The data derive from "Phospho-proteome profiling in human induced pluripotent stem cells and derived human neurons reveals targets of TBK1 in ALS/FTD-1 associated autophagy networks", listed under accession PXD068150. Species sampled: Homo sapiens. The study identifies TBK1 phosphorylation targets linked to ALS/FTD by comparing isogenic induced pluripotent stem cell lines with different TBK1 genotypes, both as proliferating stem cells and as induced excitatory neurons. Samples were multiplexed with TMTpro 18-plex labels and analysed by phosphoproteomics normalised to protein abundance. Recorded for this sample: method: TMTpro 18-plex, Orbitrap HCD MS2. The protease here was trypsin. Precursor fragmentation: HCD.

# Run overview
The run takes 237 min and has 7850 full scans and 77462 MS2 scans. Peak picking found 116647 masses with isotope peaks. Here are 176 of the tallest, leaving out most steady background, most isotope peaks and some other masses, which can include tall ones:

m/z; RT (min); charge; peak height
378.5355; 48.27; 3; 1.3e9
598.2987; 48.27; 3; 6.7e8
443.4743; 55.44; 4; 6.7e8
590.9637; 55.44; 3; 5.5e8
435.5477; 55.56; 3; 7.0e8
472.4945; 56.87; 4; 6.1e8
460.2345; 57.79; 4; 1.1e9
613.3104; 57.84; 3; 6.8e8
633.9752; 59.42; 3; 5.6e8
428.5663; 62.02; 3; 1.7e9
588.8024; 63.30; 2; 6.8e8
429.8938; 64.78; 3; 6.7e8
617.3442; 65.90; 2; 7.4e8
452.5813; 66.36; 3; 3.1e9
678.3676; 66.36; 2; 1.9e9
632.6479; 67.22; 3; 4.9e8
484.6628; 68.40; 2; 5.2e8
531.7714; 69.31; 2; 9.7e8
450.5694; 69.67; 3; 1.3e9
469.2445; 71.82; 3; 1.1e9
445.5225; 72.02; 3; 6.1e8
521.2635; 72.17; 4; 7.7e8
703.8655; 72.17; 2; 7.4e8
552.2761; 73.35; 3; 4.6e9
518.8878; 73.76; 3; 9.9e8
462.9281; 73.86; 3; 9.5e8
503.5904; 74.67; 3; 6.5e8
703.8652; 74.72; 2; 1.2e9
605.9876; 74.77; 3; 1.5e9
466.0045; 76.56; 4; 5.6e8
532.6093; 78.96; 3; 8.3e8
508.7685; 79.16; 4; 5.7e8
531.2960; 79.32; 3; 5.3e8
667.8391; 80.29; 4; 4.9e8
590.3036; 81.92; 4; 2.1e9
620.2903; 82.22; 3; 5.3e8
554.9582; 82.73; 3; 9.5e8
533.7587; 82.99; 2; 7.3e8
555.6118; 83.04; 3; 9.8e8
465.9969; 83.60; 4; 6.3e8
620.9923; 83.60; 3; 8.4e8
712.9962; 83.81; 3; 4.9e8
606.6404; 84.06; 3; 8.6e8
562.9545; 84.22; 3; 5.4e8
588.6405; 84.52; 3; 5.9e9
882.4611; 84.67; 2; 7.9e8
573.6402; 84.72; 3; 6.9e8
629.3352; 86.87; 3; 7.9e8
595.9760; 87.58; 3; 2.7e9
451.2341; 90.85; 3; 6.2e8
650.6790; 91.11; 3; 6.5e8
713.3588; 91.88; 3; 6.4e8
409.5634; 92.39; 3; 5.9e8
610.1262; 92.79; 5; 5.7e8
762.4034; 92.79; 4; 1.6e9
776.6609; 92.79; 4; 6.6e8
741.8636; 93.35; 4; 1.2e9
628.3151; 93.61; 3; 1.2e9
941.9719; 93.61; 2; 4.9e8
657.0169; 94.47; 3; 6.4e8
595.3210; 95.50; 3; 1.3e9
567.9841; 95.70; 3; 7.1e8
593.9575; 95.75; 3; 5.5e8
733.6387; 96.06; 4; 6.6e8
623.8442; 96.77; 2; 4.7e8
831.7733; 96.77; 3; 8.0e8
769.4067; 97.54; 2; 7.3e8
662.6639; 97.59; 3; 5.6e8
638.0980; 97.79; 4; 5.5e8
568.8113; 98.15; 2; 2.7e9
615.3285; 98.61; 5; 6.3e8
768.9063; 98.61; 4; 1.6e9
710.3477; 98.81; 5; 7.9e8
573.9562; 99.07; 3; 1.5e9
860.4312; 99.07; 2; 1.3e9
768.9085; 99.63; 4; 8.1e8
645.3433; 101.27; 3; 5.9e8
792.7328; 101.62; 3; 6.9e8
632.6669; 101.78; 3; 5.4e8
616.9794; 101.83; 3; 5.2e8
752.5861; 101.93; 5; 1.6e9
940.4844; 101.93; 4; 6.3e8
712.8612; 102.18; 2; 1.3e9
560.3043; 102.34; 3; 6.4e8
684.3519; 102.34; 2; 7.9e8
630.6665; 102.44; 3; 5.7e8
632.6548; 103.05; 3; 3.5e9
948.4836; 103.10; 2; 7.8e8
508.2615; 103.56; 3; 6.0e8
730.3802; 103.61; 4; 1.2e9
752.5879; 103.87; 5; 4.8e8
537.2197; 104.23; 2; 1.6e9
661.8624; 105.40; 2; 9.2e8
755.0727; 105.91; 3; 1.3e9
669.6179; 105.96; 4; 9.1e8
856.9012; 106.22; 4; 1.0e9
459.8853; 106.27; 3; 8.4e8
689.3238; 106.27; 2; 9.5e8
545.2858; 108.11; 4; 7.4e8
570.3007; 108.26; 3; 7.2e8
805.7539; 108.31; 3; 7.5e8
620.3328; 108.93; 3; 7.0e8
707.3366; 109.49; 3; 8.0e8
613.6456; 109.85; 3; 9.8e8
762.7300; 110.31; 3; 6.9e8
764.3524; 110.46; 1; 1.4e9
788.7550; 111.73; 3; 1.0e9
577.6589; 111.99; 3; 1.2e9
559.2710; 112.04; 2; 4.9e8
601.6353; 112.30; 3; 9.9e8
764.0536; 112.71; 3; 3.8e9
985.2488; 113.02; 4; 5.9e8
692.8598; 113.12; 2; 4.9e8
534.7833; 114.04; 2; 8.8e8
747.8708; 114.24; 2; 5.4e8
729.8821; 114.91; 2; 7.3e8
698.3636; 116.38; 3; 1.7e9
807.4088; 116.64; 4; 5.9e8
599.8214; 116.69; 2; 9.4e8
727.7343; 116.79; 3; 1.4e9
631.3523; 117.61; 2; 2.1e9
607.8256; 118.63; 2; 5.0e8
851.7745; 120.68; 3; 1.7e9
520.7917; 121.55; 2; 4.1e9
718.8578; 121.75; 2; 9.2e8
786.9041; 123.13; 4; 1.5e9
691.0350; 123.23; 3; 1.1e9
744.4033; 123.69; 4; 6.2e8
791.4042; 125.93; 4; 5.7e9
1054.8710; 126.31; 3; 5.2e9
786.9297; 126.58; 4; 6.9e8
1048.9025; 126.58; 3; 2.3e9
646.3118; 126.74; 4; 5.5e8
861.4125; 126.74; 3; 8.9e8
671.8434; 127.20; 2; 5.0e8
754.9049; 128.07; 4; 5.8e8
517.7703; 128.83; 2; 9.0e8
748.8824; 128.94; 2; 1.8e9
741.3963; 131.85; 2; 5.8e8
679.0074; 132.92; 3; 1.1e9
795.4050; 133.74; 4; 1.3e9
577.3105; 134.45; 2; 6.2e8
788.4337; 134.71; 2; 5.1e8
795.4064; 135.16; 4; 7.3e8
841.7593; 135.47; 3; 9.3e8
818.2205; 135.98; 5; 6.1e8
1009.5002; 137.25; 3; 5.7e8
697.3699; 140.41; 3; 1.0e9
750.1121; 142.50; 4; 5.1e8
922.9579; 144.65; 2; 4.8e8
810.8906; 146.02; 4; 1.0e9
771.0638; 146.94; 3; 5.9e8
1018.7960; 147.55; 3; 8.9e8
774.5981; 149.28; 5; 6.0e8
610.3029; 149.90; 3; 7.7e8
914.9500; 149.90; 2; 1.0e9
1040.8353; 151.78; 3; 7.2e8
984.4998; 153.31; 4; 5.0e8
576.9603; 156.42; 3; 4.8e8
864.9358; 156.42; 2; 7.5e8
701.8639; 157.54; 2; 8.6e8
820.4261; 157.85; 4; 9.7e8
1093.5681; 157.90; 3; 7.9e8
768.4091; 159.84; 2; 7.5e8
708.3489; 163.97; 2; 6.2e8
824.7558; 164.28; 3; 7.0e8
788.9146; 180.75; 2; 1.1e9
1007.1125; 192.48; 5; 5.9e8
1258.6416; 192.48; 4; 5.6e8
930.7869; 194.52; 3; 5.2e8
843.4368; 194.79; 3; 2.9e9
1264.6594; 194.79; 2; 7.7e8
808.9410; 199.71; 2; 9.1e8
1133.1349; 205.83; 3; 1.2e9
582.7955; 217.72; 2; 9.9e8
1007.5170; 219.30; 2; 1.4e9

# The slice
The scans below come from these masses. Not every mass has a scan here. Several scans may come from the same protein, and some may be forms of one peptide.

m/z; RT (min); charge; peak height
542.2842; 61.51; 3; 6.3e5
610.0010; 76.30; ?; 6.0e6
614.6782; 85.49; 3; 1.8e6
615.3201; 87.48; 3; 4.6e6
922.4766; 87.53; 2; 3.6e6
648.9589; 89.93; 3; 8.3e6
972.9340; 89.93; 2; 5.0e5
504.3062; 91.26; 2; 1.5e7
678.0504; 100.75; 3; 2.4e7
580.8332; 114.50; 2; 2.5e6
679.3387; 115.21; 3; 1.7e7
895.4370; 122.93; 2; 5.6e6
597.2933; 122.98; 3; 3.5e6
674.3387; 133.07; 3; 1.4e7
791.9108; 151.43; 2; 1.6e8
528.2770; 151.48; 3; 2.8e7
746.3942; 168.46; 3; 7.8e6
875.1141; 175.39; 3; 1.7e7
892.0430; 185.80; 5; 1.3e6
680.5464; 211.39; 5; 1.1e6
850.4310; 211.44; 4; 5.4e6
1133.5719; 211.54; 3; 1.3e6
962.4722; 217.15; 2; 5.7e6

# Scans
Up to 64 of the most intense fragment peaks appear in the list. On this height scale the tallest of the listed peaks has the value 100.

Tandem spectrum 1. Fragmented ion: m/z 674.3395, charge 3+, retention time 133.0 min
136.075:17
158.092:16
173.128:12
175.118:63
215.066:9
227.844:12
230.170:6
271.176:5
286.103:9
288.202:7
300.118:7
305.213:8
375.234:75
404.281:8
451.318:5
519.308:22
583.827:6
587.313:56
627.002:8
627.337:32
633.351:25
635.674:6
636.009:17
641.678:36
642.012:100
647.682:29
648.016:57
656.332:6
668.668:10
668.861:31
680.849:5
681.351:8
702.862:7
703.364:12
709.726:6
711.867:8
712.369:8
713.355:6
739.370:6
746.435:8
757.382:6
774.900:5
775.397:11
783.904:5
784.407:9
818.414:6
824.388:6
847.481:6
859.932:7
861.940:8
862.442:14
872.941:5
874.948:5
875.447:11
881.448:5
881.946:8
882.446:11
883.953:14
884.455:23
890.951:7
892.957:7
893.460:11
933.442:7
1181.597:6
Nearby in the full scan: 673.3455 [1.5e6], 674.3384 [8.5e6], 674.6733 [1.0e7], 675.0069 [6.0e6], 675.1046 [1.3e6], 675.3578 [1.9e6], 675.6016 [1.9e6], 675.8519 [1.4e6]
Putative peptide: (tmtpro)-VDNLTYRTS(ph)PDSLR
Match confidence: 0.95
Explained peaks: y3 at 375.234 | y1 at 175.118 | y5 at 587.313 | p-H3PO4+++ at 641.678 | b9-H3PO4++ at 668.861 | b3 at 633.351 | b2 at 519.308 | immonium Y at 136.075 | y1-NH3 at 158.092 | y12-H3PO4++ isotope at 703.364 | p-NH3+++ at 668.668 | b1 at 404.281 | b4 at 746.435 | cleaved tag at 305.213 | y12-H3PO4++ at 702.862 | y2 at 288.202 | int(PDS) at 300.118 | b7++ at 583.827 | b12-H3PO4++ at 818.414 | y6-H3PO4 at 656.332 | b5 at 847.481 | y7-H3PO4 at 757.382 | y2-NH3 at 271.176 | b11-H3PO4++ at 774.900

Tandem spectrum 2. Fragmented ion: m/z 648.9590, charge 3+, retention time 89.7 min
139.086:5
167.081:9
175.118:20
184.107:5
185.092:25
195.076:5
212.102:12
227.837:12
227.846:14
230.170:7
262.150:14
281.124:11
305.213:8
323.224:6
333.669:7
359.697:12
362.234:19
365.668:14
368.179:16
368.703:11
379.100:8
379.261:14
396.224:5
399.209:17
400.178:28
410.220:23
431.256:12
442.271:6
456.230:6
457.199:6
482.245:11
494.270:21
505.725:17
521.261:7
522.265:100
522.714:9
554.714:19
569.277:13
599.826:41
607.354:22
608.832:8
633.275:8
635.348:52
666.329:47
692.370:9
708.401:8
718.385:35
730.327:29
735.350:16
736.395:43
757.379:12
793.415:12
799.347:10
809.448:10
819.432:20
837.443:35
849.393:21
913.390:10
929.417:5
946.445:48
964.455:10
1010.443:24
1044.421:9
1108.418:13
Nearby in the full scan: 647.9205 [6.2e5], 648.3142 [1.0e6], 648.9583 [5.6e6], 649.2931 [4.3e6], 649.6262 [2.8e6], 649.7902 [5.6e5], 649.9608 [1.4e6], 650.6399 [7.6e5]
Putative peptide: (tmtpro)-GC(cam)LTTPNS(ph)PSM(ox)HSR
Match confidence: 0.99
Explained peaks: b2 at 522.265 | b3 at 635.348 | y6-CH4SO at 666.329 | b4 at 736.395 | b5 at 837.443 | b4-H2O at 718.385 | y6 at 730.327 | y7-H3PO4++ at 400.178 | int(PS) at 185.092 | y9-H3PO4 at 1010.443 | a3 at 607.354 | a2 at 494.270 | y1 at 175.118 | b5-H2O at 819.432 | y9++ at 554.714 | b1 at 362.234 | y3 at 399.209 | y9-H3PO4++ at 505.725 | y6++ at 365.668 | y2 at 262.150 | y5-CH4SO at 569.277 | y9 at 1108.418 | int(PN) at 212.102 | y4-CH4SO at 482.245 | y7-H3PO4 at 799.347 | a5 at 809.448 | y8-H3PO4 at 913.390 | y9-CH4SO++ at 522.714 | int(PS-H2O) at 167.081 | y9-CH4SO at 1044.421 | cleaved tag at 305.213 | y5 at 633.275 | a4 at 708.401 | int(PNS(ph)) at 379.100 | y6-CH4SO++ at 333.669 | y8-H3PO4++ at 457.199 | int(PN-CO) at 184.107

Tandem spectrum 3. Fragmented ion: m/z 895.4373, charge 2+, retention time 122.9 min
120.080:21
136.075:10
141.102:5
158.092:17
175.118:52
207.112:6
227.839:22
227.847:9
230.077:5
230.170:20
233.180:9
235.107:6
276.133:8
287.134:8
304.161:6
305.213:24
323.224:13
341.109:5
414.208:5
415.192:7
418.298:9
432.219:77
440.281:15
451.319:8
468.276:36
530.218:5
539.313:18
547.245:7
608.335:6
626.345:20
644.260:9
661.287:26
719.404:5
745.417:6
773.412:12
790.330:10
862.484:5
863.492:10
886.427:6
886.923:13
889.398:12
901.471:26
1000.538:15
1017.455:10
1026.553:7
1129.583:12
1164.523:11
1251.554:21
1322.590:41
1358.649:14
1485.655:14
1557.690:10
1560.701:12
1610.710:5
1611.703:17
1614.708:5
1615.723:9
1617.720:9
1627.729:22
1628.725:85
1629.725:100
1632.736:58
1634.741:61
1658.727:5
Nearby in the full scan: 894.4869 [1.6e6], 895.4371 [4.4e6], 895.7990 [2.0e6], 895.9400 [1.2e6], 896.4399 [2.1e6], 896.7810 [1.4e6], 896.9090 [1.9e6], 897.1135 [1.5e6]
Putative peptide: (tmtpro)-YASFQVENDQER
Match confidence: 0.99
Explained peaks: y3 at 432.219 | y1 at 175.118 | y11 at 1322.590 | b1 at 468.276 | b5 at 901.471 | y5 at 661.287 | cleaved tag at 305.213 | immonium F at 120.080 | y10 at 1251.554 | b3 at 626.345 | b2 at 539.313 | y1-NH3 at 158.092 | a1 at 440.281 | b6 at 1000.538 | b9 at 1358.649 | p-NH3++ at 886.923 | y7 at 889.398 | b7 at 1129.583 | b4 at 773.412 | y9 at 1164.523 | y6 at 790.330 | y8 at 1017.455 | immonium Y at 136.075 | y5-NH3 at 644.260 | y2-NH3 at 287.134 | int(FQ) at 276.133 | y3-NH3 at 415.192 | y4 at 547.245 | p-H2O++ at 886.427 | a4 at 745.417 | b3-H2O at 608.335 | y2 at 304.161 | int(SF) at 235.107 | int(SF-CO) at 207.112 | y3-H2O at 414.208 | y4-NH3 at 530.218 | int(ND) at 230.077

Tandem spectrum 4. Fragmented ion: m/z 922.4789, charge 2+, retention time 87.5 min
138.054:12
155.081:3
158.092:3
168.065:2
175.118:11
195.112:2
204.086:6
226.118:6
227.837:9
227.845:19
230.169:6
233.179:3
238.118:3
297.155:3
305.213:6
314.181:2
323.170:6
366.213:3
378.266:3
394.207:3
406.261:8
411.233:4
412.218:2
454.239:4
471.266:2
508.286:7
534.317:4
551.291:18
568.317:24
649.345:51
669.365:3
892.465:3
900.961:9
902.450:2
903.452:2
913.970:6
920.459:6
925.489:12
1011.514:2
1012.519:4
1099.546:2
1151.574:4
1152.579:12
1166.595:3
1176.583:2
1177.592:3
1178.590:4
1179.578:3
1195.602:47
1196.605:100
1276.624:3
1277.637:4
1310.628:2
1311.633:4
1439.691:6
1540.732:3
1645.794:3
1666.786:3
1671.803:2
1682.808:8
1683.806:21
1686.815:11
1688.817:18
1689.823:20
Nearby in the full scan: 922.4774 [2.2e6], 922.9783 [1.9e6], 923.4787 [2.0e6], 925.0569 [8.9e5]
Putative peptide: (tmtpro)-TQDPSSPGTTPPQAR
Match confidence: 0.99
Explained peaks: b3 at 649.345 | y12 at 1195.602 | y5 at 568.317 | y5-NH3 at 551.291 | y1 at 175.118 | b1 at 406.261 | cleaved tag at 305.213 | b6 at 920.459 | int(PPQ) at 323.170 | b2 at 534.317 | y4-NH3 at 454.239 | a1 at 378.266 | int(PPQA) at 394.207 | int(PQA) at 297.155 | a6 at 892.465 | y6 at 669.365 | y1-NH3 at 158.092 | b10 at 1276.624 | y12-H2O at 1177.592 | y10 at 1011.514 | y4 at 471.266 | b6-H2O isotope at 903.452 | y13 at 1310.628 | b6-H2O at 902.450

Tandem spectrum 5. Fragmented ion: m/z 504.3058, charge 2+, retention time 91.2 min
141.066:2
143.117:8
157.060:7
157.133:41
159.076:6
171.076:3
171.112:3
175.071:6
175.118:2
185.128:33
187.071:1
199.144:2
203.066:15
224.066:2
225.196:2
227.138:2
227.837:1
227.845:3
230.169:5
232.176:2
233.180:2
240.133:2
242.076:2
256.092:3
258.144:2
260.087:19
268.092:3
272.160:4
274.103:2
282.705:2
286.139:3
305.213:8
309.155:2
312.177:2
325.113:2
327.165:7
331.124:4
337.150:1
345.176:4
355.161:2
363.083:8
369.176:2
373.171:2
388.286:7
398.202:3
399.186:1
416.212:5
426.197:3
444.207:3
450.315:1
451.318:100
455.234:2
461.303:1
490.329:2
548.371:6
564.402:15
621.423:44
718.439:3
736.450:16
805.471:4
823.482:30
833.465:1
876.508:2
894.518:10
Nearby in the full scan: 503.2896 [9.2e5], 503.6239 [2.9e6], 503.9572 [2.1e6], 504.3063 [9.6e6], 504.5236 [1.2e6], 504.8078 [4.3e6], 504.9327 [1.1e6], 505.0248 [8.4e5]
Putative peptide: IASDGLK(tmtpro)
Match confidence: 0.99
Explained peaks: y1 at 451.318 | y3 at 621.423 | a2 at 157.133 | b2 at 185.128 | y5 at 823.482 | int(SDG) at 260.087 | y4 at 736.450 | y2 at 564.402 | int(SD) at 203.066 | y6 at 894.518 | int(GL-CO) at 143.117 | cleaved tag at 305.213 | int(AS) at 159.076 | int(SD-CO) at 175.071 | a5 at 416.212 | int(ASDG) at 331.124 | y5-H2O at 805.471 | b3 at 272.160 | int(ASD-H2O) at 256.092 | y4-H2O at 718.439 | b5-H2O at 426.197 | b5 at 444.207 | int(DGL) at 286.139 | int(GL) at 171.112 | int(SDGL) at 373.171 | int(SDG-H2O) at 242.076 | int(AS-H2O) at 141.066 | int(ASD) at 274.103 | y6-H2O at 876.508 | b4-H2O at 369.176

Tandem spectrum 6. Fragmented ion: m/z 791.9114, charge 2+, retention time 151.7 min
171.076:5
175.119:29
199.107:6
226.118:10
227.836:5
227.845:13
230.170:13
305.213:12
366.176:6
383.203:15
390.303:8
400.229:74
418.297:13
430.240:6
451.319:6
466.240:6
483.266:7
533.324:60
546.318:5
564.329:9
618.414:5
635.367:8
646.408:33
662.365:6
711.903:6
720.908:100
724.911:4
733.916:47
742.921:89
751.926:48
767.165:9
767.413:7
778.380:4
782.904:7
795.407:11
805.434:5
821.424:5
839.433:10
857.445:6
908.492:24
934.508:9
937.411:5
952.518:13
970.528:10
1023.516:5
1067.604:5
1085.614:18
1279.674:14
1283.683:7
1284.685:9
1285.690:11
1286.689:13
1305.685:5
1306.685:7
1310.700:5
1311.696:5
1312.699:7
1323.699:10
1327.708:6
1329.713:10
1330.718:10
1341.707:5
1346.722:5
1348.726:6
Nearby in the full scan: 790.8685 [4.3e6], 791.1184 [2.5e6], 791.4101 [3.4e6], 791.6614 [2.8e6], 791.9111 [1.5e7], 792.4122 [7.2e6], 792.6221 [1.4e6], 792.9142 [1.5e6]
Putative peptide: (tmtpro)-LDIPTGTT(ph)PQR
Match confidence: 0.95
Explained peaks: p-H3PO4++ at 742.921 | y3 at 400.229 | b2 at 533.324 | b3 at 646.408 | y1 at 175.119 | b8-H3PO4 at 1085.614 | y3-NH3 at 383.203 | b1 at 418.297 | y9-H3PO4 at 952.518 | cleaved tag at 305.213 | y8-H3PO4 at 839.433 | int(PQ) at 226.118 | a1 at 390.303 | y4-H3PO4 at 483.266 | p-H2O++ at 782.904 | int(PT) at 199.107 | a3 at 618.414 | y8 at 937.411

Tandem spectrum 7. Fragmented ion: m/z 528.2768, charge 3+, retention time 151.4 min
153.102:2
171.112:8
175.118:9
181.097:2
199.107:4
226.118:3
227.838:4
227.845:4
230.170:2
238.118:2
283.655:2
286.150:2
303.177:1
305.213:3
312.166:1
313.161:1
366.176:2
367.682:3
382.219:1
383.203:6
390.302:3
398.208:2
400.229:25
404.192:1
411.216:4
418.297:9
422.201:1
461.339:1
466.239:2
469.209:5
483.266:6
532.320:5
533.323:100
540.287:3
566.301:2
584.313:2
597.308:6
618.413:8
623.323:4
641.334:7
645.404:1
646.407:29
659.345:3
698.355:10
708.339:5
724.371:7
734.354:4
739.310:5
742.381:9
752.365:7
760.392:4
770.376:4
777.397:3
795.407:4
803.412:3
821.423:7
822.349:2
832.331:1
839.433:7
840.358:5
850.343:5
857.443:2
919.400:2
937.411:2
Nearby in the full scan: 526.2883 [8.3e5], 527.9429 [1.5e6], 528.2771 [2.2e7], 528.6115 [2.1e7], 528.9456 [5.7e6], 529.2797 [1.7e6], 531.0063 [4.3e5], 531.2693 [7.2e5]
Same neutral mass as scan 6, in a different charge state and at about the same time. Recurring here: that scan's b1, b2, b3, y1, y3 and y8.
Putative peptide: (tmtpro)-LDIPTGTT(ph)PQR
Match confidence: 0.95
Explained peaks: b2 at 533.323 | b3 at 646.407 | y3 at 400.229 | b1 at 418.297 | y1 at 175.118 | y7-H3PO4 at 742.381 | int(PT-CO) at 171.112 | a3 at 618.413 | y6-H3PO4 at 641.334 | y8-H3PO4 at 839.433 | y4-H3PO4 at 483.266 | y3-NH3 at 383.203 | y7 at 840.358 | y6 at 739.310 | y8++ at 469.209 | int(PT) at 199.107 | cleaved tag at 305.213 | int(PQ) at 226.118 | a1 at 390.302 | y8-H2O at 919.400 | int(PT-H2O) at 181.097 | y5-H3PO4 at 584.313 | y2-NH3 at 286.150 | y8 at 937.411 | y7-H2O at 822.349 | y3-H2O at 382.219 | y2 at 303.177

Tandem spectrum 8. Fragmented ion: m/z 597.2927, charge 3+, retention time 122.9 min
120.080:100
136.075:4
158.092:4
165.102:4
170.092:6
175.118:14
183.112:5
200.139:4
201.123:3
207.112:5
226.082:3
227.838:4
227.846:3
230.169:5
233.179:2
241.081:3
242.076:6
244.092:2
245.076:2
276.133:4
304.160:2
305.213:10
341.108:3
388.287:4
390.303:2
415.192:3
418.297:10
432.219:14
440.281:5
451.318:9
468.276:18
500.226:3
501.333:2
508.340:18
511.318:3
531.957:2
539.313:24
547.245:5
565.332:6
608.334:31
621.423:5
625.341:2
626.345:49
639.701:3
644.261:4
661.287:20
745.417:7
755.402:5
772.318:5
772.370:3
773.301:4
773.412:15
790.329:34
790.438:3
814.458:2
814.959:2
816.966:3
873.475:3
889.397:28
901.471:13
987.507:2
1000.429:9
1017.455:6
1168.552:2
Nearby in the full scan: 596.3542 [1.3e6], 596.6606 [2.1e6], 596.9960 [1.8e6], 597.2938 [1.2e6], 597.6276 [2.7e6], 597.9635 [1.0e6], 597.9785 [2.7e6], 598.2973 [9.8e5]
The same neutral mass as scan 3, at another charge and at about the same time. Recurring here: that scan's y1, y2, y3, y4, y5, y6, y7 and y8.
Putative peptide: (tmtpro)-YASFQVENDQER
Match confidence: 0.99
Explained peaks: immonium F at 120.080 | b3 at 626.345 | y6 at 790.329 | b3-H2O at 608.334 | y7 at 889.397 | b2 at 539.313 | y5 at 661.287 | b1 at 468.276 | b4 at 773.412 | y3 at 432.219 | y1 at 175.118 | b5 at 901.471 | cleaved tag at 305.213 | y8-NH3 at 1000.429 | a4 at 745.417 | y8 at 1017.455 | a1 at 440.281 | y6-H2O at 772.318 | y4 at 547.245 | b4-H2O at 755.402 | y1-NH3 at 158.092 | int(FQ) at 276.133 | immonium Y at 136.075 | y5-NH3 at 644.261 | y6-NH3 at 773.301 | int(EN-H2O) at 226.082 | a5 at 873.475 | y3-NH3 at 415.192 | a2 at 511.318 | y8-H2O++ at 500.226 | y2 at 304.160 | int(EN) at 244.092

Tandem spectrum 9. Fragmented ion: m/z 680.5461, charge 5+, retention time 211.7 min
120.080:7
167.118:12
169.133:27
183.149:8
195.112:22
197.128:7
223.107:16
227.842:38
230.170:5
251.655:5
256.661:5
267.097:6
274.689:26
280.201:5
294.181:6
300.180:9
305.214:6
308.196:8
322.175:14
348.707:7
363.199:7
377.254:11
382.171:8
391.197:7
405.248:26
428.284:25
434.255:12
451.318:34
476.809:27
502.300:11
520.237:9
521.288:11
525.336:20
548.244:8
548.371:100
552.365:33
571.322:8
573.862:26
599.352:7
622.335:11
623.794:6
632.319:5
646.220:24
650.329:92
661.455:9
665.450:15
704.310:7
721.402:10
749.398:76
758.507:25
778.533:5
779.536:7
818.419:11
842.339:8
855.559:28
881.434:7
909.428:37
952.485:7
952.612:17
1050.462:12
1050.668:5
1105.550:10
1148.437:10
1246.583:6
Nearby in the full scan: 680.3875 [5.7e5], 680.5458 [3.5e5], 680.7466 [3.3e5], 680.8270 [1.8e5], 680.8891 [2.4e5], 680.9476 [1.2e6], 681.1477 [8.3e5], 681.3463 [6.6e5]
Putative peptide: (tmtpro)-ESEVC(cam)PVPTNS(ph)PS(ph)PPPLPPPPPLPK(tmtpro)
Match confidence: 0.75
Close rivals: (tmtpro)-ESEVC(cam)PVPT(ph)NS(ph)PSPPPLPPPPPLPK(tmtpro) (confidence 0.15); (tmtpro)-ESEVC(cam)PVPT(ph)NSPS(ph)PPPLPPPPPLPK(tmtpro) (confidence 0.10)
The doubt is over which residue is modified.
Explained peaks, assuming the first: y2 at 548.371 | b3 at 650.329 | b4 at 749.398 | b5 at 909.428 | y1 at 451.318 | y5 at 855.559 | int(PV-CO) at 169.133 | y6++ at 476.809 | y2++ at 274.689 | int(PPPL) at 405.248 | y8++ at 573.862 | y4 at 758.507 | y5++ at 428.284 | int(PP) at 195.112 | y7++ at 525.336 | y6 at 952.612 | b1 at 434.255 | int(PP-CO) at 167.118 | a3 at 622.335 | b2 at 521.288 | int(PPPLP) at 502.300 | a4 at 721.402 | b7 at 1105.550 | y3 at 661.455 | int(PPL) at 308.196 | int(PPPLPP) at 599.352 | int(PV) at 197.128 | a5 at 881.434 | cleaved tag at 305.214 | int(PVP) at 294.181 | b3-H2O at 632.319

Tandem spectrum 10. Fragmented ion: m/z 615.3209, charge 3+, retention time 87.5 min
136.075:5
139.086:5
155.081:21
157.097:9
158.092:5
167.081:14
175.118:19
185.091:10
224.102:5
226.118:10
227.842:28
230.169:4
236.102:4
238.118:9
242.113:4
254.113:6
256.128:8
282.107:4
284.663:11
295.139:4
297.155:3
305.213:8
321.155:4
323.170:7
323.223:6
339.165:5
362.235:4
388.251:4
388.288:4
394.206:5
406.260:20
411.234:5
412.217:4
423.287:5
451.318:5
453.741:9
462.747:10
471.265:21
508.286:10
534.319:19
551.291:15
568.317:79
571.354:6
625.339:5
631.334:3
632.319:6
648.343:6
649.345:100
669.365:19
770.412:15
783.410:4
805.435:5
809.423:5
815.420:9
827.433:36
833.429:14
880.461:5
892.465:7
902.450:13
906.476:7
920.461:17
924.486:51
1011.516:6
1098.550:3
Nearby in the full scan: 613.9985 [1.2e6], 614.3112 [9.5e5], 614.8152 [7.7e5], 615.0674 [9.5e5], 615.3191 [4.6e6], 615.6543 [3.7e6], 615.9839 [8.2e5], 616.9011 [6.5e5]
The same neutral mass as scan 4, at another charge and at about the same time. The peaks in common include that scan's b2, b3, b6, y1, y4, y5, y6 and y10.
Putative peptide: (tmtpro)-TQDPSSPGTTPPQAR
Match confidence: 0.99
Explained peaks: b3 at 649.345 | y5 at 568.317 | y9 at 924.486 | y8 at 827.433 | int(PG) at 155.081 | y4 at 471.265 | b1 at 406.260 | y1 at 175.118 | b2 at 534.319 | y6 at 669.365 | b6 at 920.461 | y5-NH3 at 551.291 | y7 at 770.412 | b5 at 833.429 | int(PS-H2O) at 167.081 | b6-H2O at 902.450 | y5++ at 284.663 | int(PS) at 185.091 | int(PQ) at 226.118 | y9++ at 462.747 | int(PGT-H2O) at 238.118 | b5-H2O at 815.420 | int(PS-CO) at 157.097 | y9-H2O++ at 453.741 | cleaved tag at 305.213 | int(PGT) at 256.128 | int(PPQ) at 323.170 | a6 at 892.465 | y9-H2O at 906.476 | b3-NH3 at 632.319 | y10 at 1011.516 | y8-H2O at 809.423 | y1-NH3 at 158.092 | int(SPG-H2O) at 224.102 | int(PPQA) at 394.206 | a5 at 805.435 | int(SPG) at 242.113 | int(PQA) at 297.155 | y11 at 1098.550 | b3-H2O at 631.334

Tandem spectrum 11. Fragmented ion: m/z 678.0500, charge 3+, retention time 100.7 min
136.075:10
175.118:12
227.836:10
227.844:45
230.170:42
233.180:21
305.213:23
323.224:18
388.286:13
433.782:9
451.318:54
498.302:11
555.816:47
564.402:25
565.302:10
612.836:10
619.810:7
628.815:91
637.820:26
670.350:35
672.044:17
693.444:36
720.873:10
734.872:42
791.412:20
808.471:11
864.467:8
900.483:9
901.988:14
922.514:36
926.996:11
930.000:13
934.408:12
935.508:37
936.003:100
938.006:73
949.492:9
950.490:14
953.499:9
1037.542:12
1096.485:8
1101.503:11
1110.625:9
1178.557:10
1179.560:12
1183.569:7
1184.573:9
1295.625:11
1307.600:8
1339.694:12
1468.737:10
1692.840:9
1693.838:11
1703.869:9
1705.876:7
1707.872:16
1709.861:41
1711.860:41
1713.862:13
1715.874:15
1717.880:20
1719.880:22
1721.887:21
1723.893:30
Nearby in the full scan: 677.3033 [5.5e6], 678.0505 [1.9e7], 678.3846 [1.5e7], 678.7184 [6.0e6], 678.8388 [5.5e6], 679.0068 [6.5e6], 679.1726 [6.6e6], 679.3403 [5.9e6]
Putative peptide: (tmtpro)-K(tmtpro)EEDNDEIK(tmtpro)
Match confidence: 0.99
Explained peaks: y1 at 451.318 | b4++ at 555.816 | b7++ at 734.872 | y3 at 693.444 | y5 at 922.514 | b6++ at 670.350 | y2 at 564.402 | cleaved tag at 305.213 | b8++ at 791.412 | p-H2O+++ at 672.044 | y6 at 1037.542 | b6 at 1339.694 | y4 at 808.471 | y8 at 1295.625 | b3++ at 498.302 | b5++ at 612.836 | b7 at 1468.737 | b4 at 1110.625 | b2++ at 433.782

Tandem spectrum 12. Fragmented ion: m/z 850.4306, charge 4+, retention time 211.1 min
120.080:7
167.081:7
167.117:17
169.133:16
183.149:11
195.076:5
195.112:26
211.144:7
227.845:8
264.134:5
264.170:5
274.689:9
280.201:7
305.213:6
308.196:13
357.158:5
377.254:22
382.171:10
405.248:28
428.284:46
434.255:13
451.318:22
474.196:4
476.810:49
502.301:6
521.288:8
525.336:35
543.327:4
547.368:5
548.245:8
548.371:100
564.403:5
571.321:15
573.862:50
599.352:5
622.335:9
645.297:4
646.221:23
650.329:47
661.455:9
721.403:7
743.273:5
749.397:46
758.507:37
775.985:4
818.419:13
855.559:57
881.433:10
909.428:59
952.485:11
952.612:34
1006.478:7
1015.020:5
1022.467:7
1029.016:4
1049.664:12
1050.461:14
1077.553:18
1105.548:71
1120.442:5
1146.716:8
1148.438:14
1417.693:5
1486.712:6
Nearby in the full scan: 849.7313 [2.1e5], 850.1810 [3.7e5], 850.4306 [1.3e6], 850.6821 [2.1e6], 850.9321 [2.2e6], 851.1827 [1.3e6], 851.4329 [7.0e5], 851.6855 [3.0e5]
Putative peptide: (tmtpro)-ESEVC(cam)PVPTNS(ph)PS(ph)PPPLPPPPPLPK(tmtpro)
Match confidence: 0.95
Explained peaks: y2 at 548.371 | b7 at 1105.548 | b5 at 909.428 | y5 at 855.559 | y8++ at 573.862 | y6++ at 476.810 | b3 at 650.329 | b4 at 749.397 | y5++ at 428.284 | y4 at 758.507 | y7++ at 525.336 | y6 at 952.612 | int(PPPL) at 405.248 | int(PP) at 195.112 | y1 at 451.318 | a7 at 1077.553 | int(PP-CO) at 167.117 | int(PPL) at 308.196 | b1 at 434.255 | y7 at 1049.664 | int(PL-CO) at 183.149 | a5 at 881.433 | y3 at 661.455 | a3 at 622.335 | y2++ at 274.689 | b2 at 521.288 | y8 at 1146.716 | b6 at 1006.478 | int(PL) at 211.144 | a4 at 721.403 | cleaved tag at 305.213 | int(PPPLP) at 502.301 | b11-H3PO4 at 1486.712 | int(PPPLPP) at 599.352 | b10 at 1417.693 | int(VC(cam)P) at 357.158 | y12++ at 775.985

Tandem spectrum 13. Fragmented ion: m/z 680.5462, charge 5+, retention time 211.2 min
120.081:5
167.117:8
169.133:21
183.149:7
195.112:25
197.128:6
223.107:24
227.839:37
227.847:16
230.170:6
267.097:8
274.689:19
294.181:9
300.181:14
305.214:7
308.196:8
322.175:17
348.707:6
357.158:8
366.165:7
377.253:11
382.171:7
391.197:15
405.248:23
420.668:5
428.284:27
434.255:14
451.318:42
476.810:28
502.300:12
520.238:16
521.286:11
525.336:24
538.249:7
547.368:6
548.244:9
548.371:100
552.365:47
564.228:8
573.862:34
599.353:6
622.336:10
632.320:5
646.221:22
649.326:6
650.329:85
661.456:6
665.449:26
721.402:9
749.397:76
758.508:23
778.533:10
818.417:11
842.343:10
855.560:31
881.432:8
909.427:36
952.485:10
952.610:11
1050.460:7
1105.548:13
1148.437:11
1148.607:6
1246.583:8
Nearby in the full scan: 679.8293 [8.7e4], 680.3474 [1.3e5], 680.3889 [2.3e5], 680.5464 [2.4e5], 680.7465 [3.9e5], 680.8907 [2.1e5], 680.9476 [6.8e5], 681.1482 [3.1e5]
The same neutral mass as scan 12, at another charge and at about the same time. Shared peaks include scan 12's y3, y4, y5, y5++, y6, y6++, y7++ and y8++.
Putative peptide: (tmtpro)-ESEVC(cam)PVPTNS(ph)PS(ph)PPPLPPPPPLPK(tmtpro)
Match confidence: 0.75
Close rivals: (tmtpro)-ESEVC(cam)PVPT(ph)NS(ph)PSPPPLPPPPPLPK(tmtpro) (confidence 0.10); (tmtpro)-ESEVC(cam)PVPT(ph)NSPS(ph)PPPLPPPPPLPK(tmtpro) (confidence 0.10)
The doubt is over which residue is modified.
Explained peaks, assuming the first: y2 at 548.371 | b3 at 650.329 | b4 at 749.397 | y1 at 451.318 | b5 at 909.427 | y8++ at 573.862 | y5 at 855.560 | y6++ at 476.810 | y5++ at 428.284 | int(PP) at 195.112 | y7++ at 525.336 | int(PPPL) at 405.248 | y4 at 758.508 | int(PV-CO) at 169.133 | y2++ at 274.689 | b1 at 434.255 | b7 at 1105.548 | int(PPPLP) at 502.300 | b2 at 521.286 | y6 at 952.610 | a3 at 622.336 | int(PVP) at 294.181 | a4 at 721.402 | int(VC(cam)P) at 357.158 | int(PPL) at 308.196 | a5 at 881.432 | int(PP-CO) at 167.117 | cleaved tag at 305.214 | int(PPPLPP) at 599.353 | int(PV) at 197.128 | y3 at 661.456 | b3-H2O at 632.320

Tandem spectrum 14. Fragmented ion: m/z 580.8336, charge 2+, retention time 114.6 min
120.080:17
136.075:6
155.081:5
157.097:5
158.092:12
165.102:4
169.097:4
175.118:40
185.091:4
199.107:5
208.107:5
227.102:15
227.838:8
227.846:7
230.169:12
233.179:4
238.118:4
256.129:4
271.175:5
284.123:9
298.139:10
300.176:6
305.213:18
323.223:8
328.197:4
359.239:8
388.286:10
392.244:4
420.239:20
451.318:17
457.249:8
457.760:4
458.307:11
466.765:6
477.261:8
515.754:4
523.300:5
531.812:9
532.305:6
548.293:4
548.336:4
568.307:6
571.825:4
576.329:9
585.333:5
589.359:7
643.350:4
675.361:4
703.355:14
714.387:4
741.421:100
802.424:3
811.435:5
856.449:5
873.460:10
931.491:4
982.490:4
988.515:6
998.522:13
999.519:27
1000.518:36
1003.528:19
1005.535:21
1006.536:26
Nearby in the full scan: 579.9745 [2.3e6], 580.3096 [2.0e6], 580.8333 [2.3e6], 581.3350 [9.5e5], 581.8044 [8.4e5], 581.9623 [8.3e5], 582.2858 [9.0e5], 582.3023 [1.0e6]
Putative peptide: (tmtpro)-DGPEIGLR
Match confidence: 0.99
Explained peaks: y7 at 741.421 | y1 at 175.118 | b1 at 420.239 | cleaved tag at 305.213 | b4 at 703.355 | y1-NH3 at 158.092 | y4 at 458.307 | b6 at 873.460 | int(GPE) at 284.123 | b2 at 477.261 | y2-NH3 at 271.175 | p-H2O++ at 571.825 | y3-NH3 at 328.197 | a1 at 392.244 | a4 at 675.361

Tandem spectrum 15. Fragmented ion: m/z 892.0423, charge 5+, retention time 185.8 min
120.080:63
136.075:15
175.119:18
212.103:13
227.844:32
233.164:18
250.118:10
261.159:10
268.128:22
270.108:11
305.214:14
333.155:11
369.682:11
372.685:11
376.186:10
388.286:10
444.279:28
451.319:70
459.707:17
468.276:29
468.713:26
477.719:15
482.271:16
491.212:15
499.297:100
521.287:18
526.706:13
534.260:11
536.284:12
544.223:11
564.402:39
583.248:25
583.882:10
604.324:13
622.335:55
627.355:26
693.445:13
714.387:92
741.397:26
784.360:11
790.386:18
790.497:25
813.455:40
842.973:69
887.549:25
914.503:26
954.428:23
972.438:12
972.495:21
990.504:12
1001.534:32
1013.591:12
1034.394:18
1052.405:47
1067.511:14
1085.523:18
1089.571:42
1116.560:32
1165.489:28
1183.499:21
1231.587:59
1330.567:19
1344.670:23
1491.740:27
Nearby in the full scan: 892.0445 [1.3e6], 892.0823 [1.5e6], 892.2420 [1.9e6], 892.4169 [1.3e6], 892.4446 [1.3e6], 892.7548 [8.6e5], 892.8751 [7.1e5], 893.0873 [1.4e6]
Putative peptide: (tmtpro)-TDTPPSSVPTSVISTPSTEEIQSETPGDAQGS(ph)PPELK(tmtpro) via the M+1 peak
Match confidence: 0.85
Explained peaks: y1 at 451.319 | b3 at 622.335 | b8 at 1089.571 | y2 at 564.402 | y5++ at 444.279 | y12-H3PO4++ at 741.397 | y4 at 790.497 | y5 at 887.549 | b7-H2O at 972.495 | y12++ at 790.386 | b2 at 521.287 | cleaved tag at 305.214 | b3-H2O at 604.324 | y3 at 693.445 | b7 at 990.504 | y7-H3PO4 at 1013.591 | int(PGD) at 270.108 | int(PSTEE) at 544.223

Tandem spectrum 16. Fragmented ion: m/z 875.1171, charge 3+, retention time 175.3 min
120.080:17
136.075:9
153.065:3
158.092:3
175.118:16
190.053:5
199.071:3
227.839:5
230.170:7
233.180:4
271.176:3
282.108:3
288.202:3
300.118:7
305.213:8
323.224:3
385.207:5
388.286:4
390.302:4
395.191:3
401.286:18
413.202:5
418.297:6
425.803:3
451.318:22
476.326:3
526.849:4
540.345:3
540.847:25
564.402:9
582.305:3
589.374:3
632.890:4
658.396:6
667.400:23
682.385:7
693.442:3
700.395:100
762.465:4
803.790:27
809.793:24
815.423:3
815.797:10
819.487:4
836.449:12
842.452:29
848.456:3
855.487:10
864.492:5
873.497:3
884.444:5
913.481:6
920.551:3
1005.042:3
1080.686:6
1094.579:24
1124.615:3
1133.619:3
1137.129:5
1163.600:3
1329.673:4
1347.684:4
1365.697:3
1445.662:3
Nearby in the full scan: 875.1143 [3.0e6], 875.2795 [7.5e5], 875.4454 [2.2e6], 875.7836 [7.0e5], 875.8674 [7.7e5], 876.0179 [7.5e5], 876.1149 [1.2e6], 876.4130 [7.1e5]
Putative peptide: (tmtpro)-IK(tmtpro)TEPSS(ph)PLS(ph)DPSDIIR
Match confidence: 0.98
Explained peaks: y6 at 700.395 | p-H3PO4+++ at 842.452 | b4++ at 540.847 | y10-H3PO4 at 1094.579 | b7-H3PO4++ at 667.400 | y3 at 401.286 | y1 at 175.118 | cleaved tag at 305.213 | y6-H2O at 682.385 | int(DPS) at 300.118 | b1 at 418.297 | b4 at 1080.686 | b11-H3PO4++ at 913.481 | y8-H3PO4 at 884.444 | int(PSDI) at 413.202 | b6++ at 632.890 | a1 at 390.302 | b5++ at 589.374 | y7 at 815.423 | y2 at 288.202 | int(DPS-H2O) at 282.108 | y13-H3PO4 at 1445.662 | y2-NH3 at 271.176 | b2++ at 425.803 | b3++ at 476.326 | y1-NH3 at 158.092

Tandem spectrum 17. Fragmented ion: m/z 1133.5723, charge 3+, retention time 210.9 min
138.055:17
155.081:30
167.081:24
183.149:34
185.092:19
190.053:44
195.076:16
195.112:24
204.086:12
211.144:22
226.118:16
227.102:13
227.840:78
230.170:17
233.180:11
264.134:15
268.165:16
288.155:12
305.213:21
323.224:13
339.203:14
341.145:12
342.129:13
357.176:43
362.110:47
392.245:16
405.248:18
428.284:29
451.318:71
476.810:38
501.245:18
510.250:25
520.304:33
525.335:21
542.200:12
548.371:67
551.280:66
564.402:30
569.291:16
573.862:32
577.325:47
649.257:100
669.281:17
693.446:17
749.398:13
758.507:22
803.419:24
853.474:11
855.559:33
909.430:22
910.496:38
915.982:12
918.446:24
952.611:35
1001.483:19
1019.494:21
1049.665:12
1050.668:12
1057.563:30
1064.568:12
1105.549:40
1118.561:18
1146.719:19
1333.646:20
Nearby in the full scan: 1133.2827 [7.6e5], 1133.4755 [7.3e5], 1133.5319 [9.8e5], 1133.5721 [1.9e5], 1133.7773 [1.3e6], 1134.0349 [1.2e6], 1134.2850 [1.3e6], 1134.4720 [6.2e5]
The same neutral mass as scan 12, in a different charge state and at about the same time. Shared peaks include that scan's y5, y5++, y6, y6++, y7, y7++, y8 and y8++.
Putative peptide: (tmtpro)-ESEVC(cam)PVPTNS(ph)PS(ph)PPPLPPPPPLPK(tmtpro)
Match confidence: 0.70
Close rivals: (tmtpro)-ESEVC(cam)PVPT(ph)NS(ph)PSPPPLPPPPPLPK(tmtpro) (confidence 0.10); (tmtpro)-ESEVC(cam)PVPT(ph)NSPS(ph)PPPLPPPPPLPK(tmtpro) (confidence 0.05)
The doubt is over which residue is modified.
Explained peaks, assuming the first: y1 at 451.318 | y2 at 548.371 | int(PS(ph)P) at 362.110 | b7 at 1105.549 | y6++ at 476.810 | y6 at 952.611 | y5 at 855.559 | y8++ at 573.862 | y5++ at 428.284 | b5 at 909.430 | y4 at 758.507 | cleaved tag at 305.213 | y7++ at 525.335 | y8 at 1146.719 | int(PPPL) at 405.248 | b4 at 749.398 | y7 isotope at 1050.668 | y7 at 1049.665

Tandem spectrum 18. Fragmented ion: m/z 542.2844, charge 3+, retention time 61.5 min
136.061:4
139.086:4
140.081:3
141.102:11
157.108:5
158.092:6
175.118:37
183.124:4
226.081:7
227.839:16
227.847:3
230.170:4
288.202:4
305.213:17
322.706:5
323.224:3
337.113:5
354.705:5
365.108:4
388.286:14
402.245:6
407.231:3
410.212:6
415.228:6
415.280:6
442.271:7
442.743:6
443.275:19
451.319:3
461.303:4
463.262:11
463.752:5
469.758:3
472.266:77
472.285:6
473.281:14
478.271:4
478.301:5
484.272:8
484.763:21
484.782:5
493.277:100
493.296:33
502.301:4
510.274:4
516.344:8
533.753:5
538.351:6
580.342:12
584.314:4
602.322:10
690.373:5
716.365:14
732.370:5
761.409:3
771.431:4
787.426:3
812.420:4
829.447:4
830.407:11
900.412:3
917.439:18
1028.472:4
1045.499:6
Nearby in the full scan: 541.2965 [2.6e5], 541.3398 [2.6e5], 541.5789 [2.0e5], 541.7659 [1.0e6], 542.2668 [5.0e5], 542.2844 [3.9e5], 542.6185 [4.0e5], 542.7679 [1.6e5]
Putative peptide: M(ox)K(tmtpro)QSNNEANLR
Match confidence: 0.99
Explained peaks: y1 at 175.118 | y8 at 917.439 | cleaved tag at 305.213 | y6 at 716.365 | y4 at 473.281 | b2 at 580.342 | y7 at 830.407 | y5 at 602.322 | b2-CH4SO at 516.344 | y9 at 1045.499 | y1-NH3 at 158.092 | y3 at 402.245 | y1-H2O at 157.108 | b3++ at 354.705 | y5-H2O at 584.314 | y2 at 288.202 | y9-NH3 at 1028.472 | y8-NH3 at 900.412

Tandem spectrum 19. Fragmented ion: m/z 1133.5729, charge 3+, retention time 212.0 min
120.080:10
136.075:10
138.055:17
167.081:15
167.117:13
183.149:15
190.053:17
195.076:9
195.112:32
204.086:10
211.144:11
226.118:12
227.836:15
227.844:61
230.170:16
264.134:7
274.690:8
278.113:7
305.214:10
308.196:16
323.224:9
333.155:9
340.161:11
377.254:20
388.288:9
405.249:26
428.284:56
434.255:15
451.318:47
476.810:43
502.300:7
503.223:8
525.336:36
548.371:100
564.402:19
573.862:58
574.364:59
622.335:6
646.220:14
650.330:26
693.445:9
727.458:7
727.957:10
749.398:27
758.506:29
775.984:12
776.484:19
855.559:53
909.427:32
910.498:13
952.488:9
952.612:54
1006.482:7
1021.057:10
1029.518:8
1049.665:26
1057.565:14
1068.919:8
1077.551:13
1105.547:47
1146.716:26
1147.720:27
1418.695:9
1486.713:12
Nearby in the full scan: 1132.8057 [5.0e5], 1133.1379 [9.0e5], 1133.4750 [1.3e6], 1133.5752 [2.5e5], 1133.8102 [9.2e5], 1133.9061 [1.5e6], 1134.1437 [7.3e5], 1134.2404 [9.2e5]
Same neutral mass as scan 12, at another charge. The peaks in common include scan 12's y5++, y6, y6++, y7, y7++, y8, y8++ and y12++.
Putative peptide: (tmtpro)-ESEVC(cam)PVPTNS(ph)PS(ph)PPPLPPPPPLPK(tmtpro)
Match confidence: 0.85
Close rivals: (tmtpro)-ESEVC(cam)PVPT(ph)NSPS(ph)PPPLPPPPPLPK(tmtpro) (confidence 0.10)
The doubt is over which residue is modified.
Explained peaks, assuming the first: y2 at 548.371 | y8++ isotope at 574.364 | y8++ at 573.862 | y5++ at 428.284 | y6 at 952.612 | y5 at 855.559 | y1 at 451.318 | b7 at 1105.547 | y6++ at 476.810 | y7++ at 525.336 | b5 at 909.427 | int(PP) at 195.112 | y4 at 758.506 | b4 at 749.398 | y8 isotope at 1147.720 | y8 at 1146.716 | b3 at 650.330 | int(PPPL) at 405.249 | y7 at 1049.665 | y12++ isotope at 776.484 | int(PPL) at 308.196 | int(PL-CO) at 183.149 | b1 at 434.255 | a7 at 1077.551 | int(PP-CO) at 167.117 | y12++ at 775.984 | b11-H3PO4 at 1486.713 | int(PL) at 211.144 | cleaved tag at 305.214 | y11++ isotope at 727.957 | y2++ at 274.690 | int(PPPLP) at 502.300 | y11++ at 727.458 | b6 at 1006.482 | a3 at 622.335

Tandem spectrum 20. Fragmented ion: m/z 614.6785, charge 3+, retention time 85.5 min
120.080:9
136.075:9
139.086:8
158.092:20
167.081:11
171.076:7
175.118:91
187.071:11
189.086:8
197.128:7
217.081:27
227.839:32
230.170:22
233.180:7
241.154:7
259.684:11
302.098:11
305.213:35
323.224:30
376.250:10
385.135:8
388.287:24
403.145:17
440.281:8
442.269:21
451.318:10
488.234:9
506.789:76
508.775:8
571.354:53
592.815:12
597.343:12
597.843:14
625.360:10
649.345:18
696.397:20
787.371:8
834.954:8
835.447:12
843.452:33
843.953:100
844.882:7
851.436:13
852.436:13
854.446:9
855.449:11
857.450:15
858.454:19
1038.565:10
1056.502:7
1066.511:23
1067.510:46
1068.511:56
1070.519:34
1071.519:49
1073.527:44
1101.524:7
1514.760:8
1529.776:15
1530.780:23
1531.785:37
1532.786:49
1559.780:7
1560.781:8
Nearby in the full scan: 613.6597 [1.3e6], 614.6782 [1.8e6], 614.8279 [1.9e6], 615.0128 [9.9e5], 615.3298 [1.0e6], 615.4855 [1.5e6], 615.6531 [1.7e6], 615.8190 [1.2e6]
Putative peptide: (tmtpro)-ATGDETGAK(tmtpro)VER
Match confidence: 0.90
Explained peaks: y1 at 175.118 | cleaved tag at 305.213 | y1-NH3 at 158.092 | b4 at 649.345 | y8++ isotope at 597.843 | y8++ at 597.343 | b1 at 376.250

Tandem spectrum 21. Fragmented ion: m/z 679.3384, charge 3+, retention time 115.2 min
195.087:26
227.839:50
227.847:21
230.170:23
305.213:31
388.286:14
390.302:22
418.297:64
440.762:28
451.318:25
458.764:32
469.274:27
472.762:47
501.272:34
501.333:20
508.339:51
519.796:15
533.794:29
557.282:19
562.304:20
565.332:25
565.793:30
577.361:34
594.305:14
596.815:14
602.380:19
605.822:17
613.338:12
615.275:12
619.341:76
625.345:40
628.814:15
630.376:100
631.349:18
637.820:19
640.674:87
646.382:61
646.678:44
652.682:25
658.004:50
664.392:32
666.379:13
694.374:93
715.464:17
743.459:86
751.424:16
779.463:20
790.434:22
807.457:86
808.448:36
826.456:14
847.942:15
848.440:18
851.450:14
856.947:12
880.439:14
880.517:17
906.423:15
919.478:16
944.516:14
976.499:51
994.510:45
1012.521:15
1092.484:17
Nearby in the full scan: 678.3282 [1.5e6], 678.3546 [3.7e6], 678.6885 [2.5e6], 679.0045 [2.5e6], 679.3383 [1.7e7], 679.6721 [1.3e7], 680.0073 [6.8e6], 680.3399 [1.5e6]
Putative peptide: (tmtpro)-LM(ox)ELHGEGSSS(ph)GK(tmtpro)
Match confidence: 0.90
Close rivals: (tmtpro)-LM(ox)ELHGEGSS(ph)SGK(tmtpro) (confidence 0.05)
The doubt is over which residue is modified.
Explained peaks, assuming the first: b3-CH4SO at 630.376 | b3 at 694.374 | b4 at 807.457 | b4-CH4SO at 743.459 | b1 at 418.297 | y2 at 508.339 | p-CH4SO+++ at 658.004 | b5++ at 472.762 | y8-H3PO4 at 994.510 | p-H3PO4+++ at 646.678 | y6-H3PO4 at 808.448 | b6++ at 501.272 | y3-H3PO4 at 577.361 | y4-H3PO4 at 664.392 | cleaved tag at 305.213 | b7++ at 565.793 | int(HG) at 195.087 | y1 at 451.318 | b2 at 565.332 | a1 at 390.302 | b2-CH4SO at 501.333 | a4 at 779.463 | b9++ at 637.820 | y8 at 1092.484 | b5-CH4SO at 880.517 | y5-H3PO4 at 751.424 | y6 at 906.423 | b9-H2O++ at 628.814 | b8++ at 594.305 | b5 at 944.516 | a3 at 666.379 | y9++ at 615.275

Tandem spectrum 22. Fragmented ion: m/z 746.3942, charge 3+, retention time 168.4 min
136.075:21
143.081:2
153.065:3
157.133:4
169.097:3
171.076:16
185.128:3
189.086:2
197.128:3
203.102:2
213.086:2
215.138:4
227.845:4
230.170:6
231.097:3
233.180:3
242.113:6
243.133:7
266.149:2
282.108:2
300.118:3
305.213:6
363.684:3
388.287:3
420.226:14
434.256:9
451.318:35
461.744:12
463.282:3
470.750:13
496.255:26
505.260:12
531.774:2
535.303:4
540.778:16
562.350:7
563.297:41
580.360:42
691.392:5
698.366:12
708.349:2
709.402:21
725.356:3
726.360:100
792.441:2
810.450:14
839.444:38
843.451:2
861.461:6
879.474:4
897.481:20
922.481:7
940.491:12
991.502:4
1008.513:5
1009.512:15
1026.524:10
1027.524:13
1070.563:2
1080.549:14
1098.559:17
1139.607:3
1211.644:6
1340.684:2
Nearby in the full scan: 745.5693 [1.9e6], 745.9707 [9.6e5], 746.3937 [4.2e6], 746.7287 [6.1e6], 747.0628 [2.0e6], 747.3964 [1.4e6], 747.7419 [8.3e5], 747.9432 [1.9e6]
Putative peptide: (tmtpro)-EEYITSALESTEEK(tmtpro)
Match confidence: 0.99
Explained peaks: b3 at 726.360 | y2 at 580.360 | b2 at 563.297 | b4 at 839.444 | y1 at 451.318 | y3 at 709.402 | immonium Y at 136.075 | y5 at 897.481 | b7 at 1098.559 | int(TS-H2O) at 171.076 | b6-H2O at 1009.512 | y4 at 810.450 | b7-H2O at 1080.549 | b6 at 1027.524 | a3 at 698.366 | b5 at 940.491 | y6 at 1026.524 | b1 at 434.256 | b5-H2O at 922.481 | int(LE) at 243.133 | y2-H2O at 562.350 | cleaved tag at 305.213 | b8 at 1211.644 | y6-H2O at 1008.513 | y3-H2O at 691.392 | int(AL-CO) at 157.133 | a2 at 535.303 | int(IT) at 215.138 | y5-H2O at 879.474 | int(TE) at 231.097 | y7 at 1139.607 | int(AL) at 185.128 | int(IT-H2O) at 197.128 | b9 at 1340.684 | int(TS) at 189.086 | int(TE-CO) at 203.102 | b3-H2O at 708.349 | int(TE-H2O) at 213.086 | y4-H2O at 792.441 | a7 at 1070.563

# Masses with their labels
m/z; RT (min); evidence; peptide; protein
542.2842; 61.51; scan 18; M(ox)K(tmtpro)QSNNEANLR; PDCD6IP
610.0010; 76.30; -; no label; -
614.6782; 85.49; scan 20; (tmtpro)-ATGDETGAK(tmtpro)VER; RPS3A
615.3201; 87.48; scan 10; (tmtpro)-TQDPSSPGTTPPQAR; CHAF1B
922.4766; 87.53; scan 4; (tmtpro)-TQDPSSPGTTPPQAR; CHAF1B
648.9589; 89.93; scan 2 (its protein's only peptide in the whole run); (tmtpro)-GC(cam)LTTPNS(ph)PSM(ox)HSR; COBL (rests on one peptide)
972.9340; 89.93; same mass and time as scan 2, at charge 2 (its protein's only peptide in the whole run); (tmtpro)-GC(cam)LTTPNS(ph)PSM(ox)HSR; COBL (rests on one peptide)
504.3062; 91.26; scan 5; IASDGLK(tmtpro); RPS3A
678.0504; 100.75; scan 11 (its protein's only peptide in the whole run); (tmtpro)-K(tmtpro)EEDNDEIK(tmtpro); CHORDC1 (rests on one peptide)
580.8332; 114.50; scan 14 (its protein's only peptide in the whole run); (tmtpro)-DGPEIGLR; DGKA (rests on one peptide)
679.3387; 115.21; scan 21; (tmtpro)-LM(ox)ELHGEGSSS(ph)GK(tmtpro) (site uncertain); RPS3A
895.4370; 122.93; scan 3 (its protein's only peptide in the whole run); (tmtpro)-YASFQVENDQER; SEC24C (rests on one peptide)
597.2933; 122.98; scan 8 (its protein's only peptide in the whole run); (tmtpro)-YASFQVENDQER; SEC24C (rests on one peptide)
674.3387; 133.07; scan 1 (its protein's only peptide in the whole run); (tmtpro)-VDNLTYRTS(ph)PDSLR; SRSF8 (rests on one peptide)
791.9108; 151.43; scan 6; (tmtpro)-LDIPTGTT(ph)PQR; KIF11
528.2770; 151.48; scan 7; (tmtpro)-LDIPTGTT(ph)PQR; KIF11
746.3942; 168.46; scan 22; (tmtpro)-EEYITSALESTEEK(tmtpro); KIF11
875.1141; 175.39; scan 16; (tmtpro)-IK(tmtpro)TEPSS(ph)PLS(ph)DPSDIIR; ZBTB21
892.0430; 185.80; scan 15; (tmtpro)-TDTPPSSVPTSVISTPSTEEIQSETPGDAQGS(ph)PPELK(tmtpro) via the M+1 peak; CHAF1B
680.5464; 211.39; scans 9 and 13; (tmtpro)-ESEVC(cam)PVPTNS(ph)PS(ph)PPPLPPPPPLPK(tmtpro) (site uncertain); ZBTB21
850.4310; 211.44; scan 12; (tmtpro)-ESEVC(cam)PVPTNS(ph)PS(ph)PPPLPPPPPLPK(tmtpro); ZBTB21
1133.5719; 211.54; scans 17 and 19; (tmtpro)-ESEVC(cam)PVPTNS(ph)PS(ph)PPPLPPPPPLPK(tmtpro) (site uncertain); ZBTB21
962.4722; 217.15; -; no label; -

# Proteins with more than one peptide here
- Scans 4, 10 and 15: 2 peptides of Chromatin assembly factor 1 subunit B (CHAF1B, Q13112). These scans cover residues 424-438 and 507-543 of its 559 residues.
- Scans 5, 20 and 21: 3 peptides of Small ribosomal subunit protein eS1 (RPS3A, P61247). These scans cover residues 57-63 and 228-252 of its 264 residues.
- Scans 6, 7 and 22: 2 peptides of Kinesin-like protein KIF11 (KIF11, P52732). These scans cover residues 478-491 and 919-929 of its 1056 residues.
- Scans 9, 12, 13, 16, 17 and 19: 2 peptides of Zinc finger and BTB domain-containing protein 21 (ZBTB21, Q9ULJ3). These scans cover residues 429-445 and 971-995 of its 1066 residues.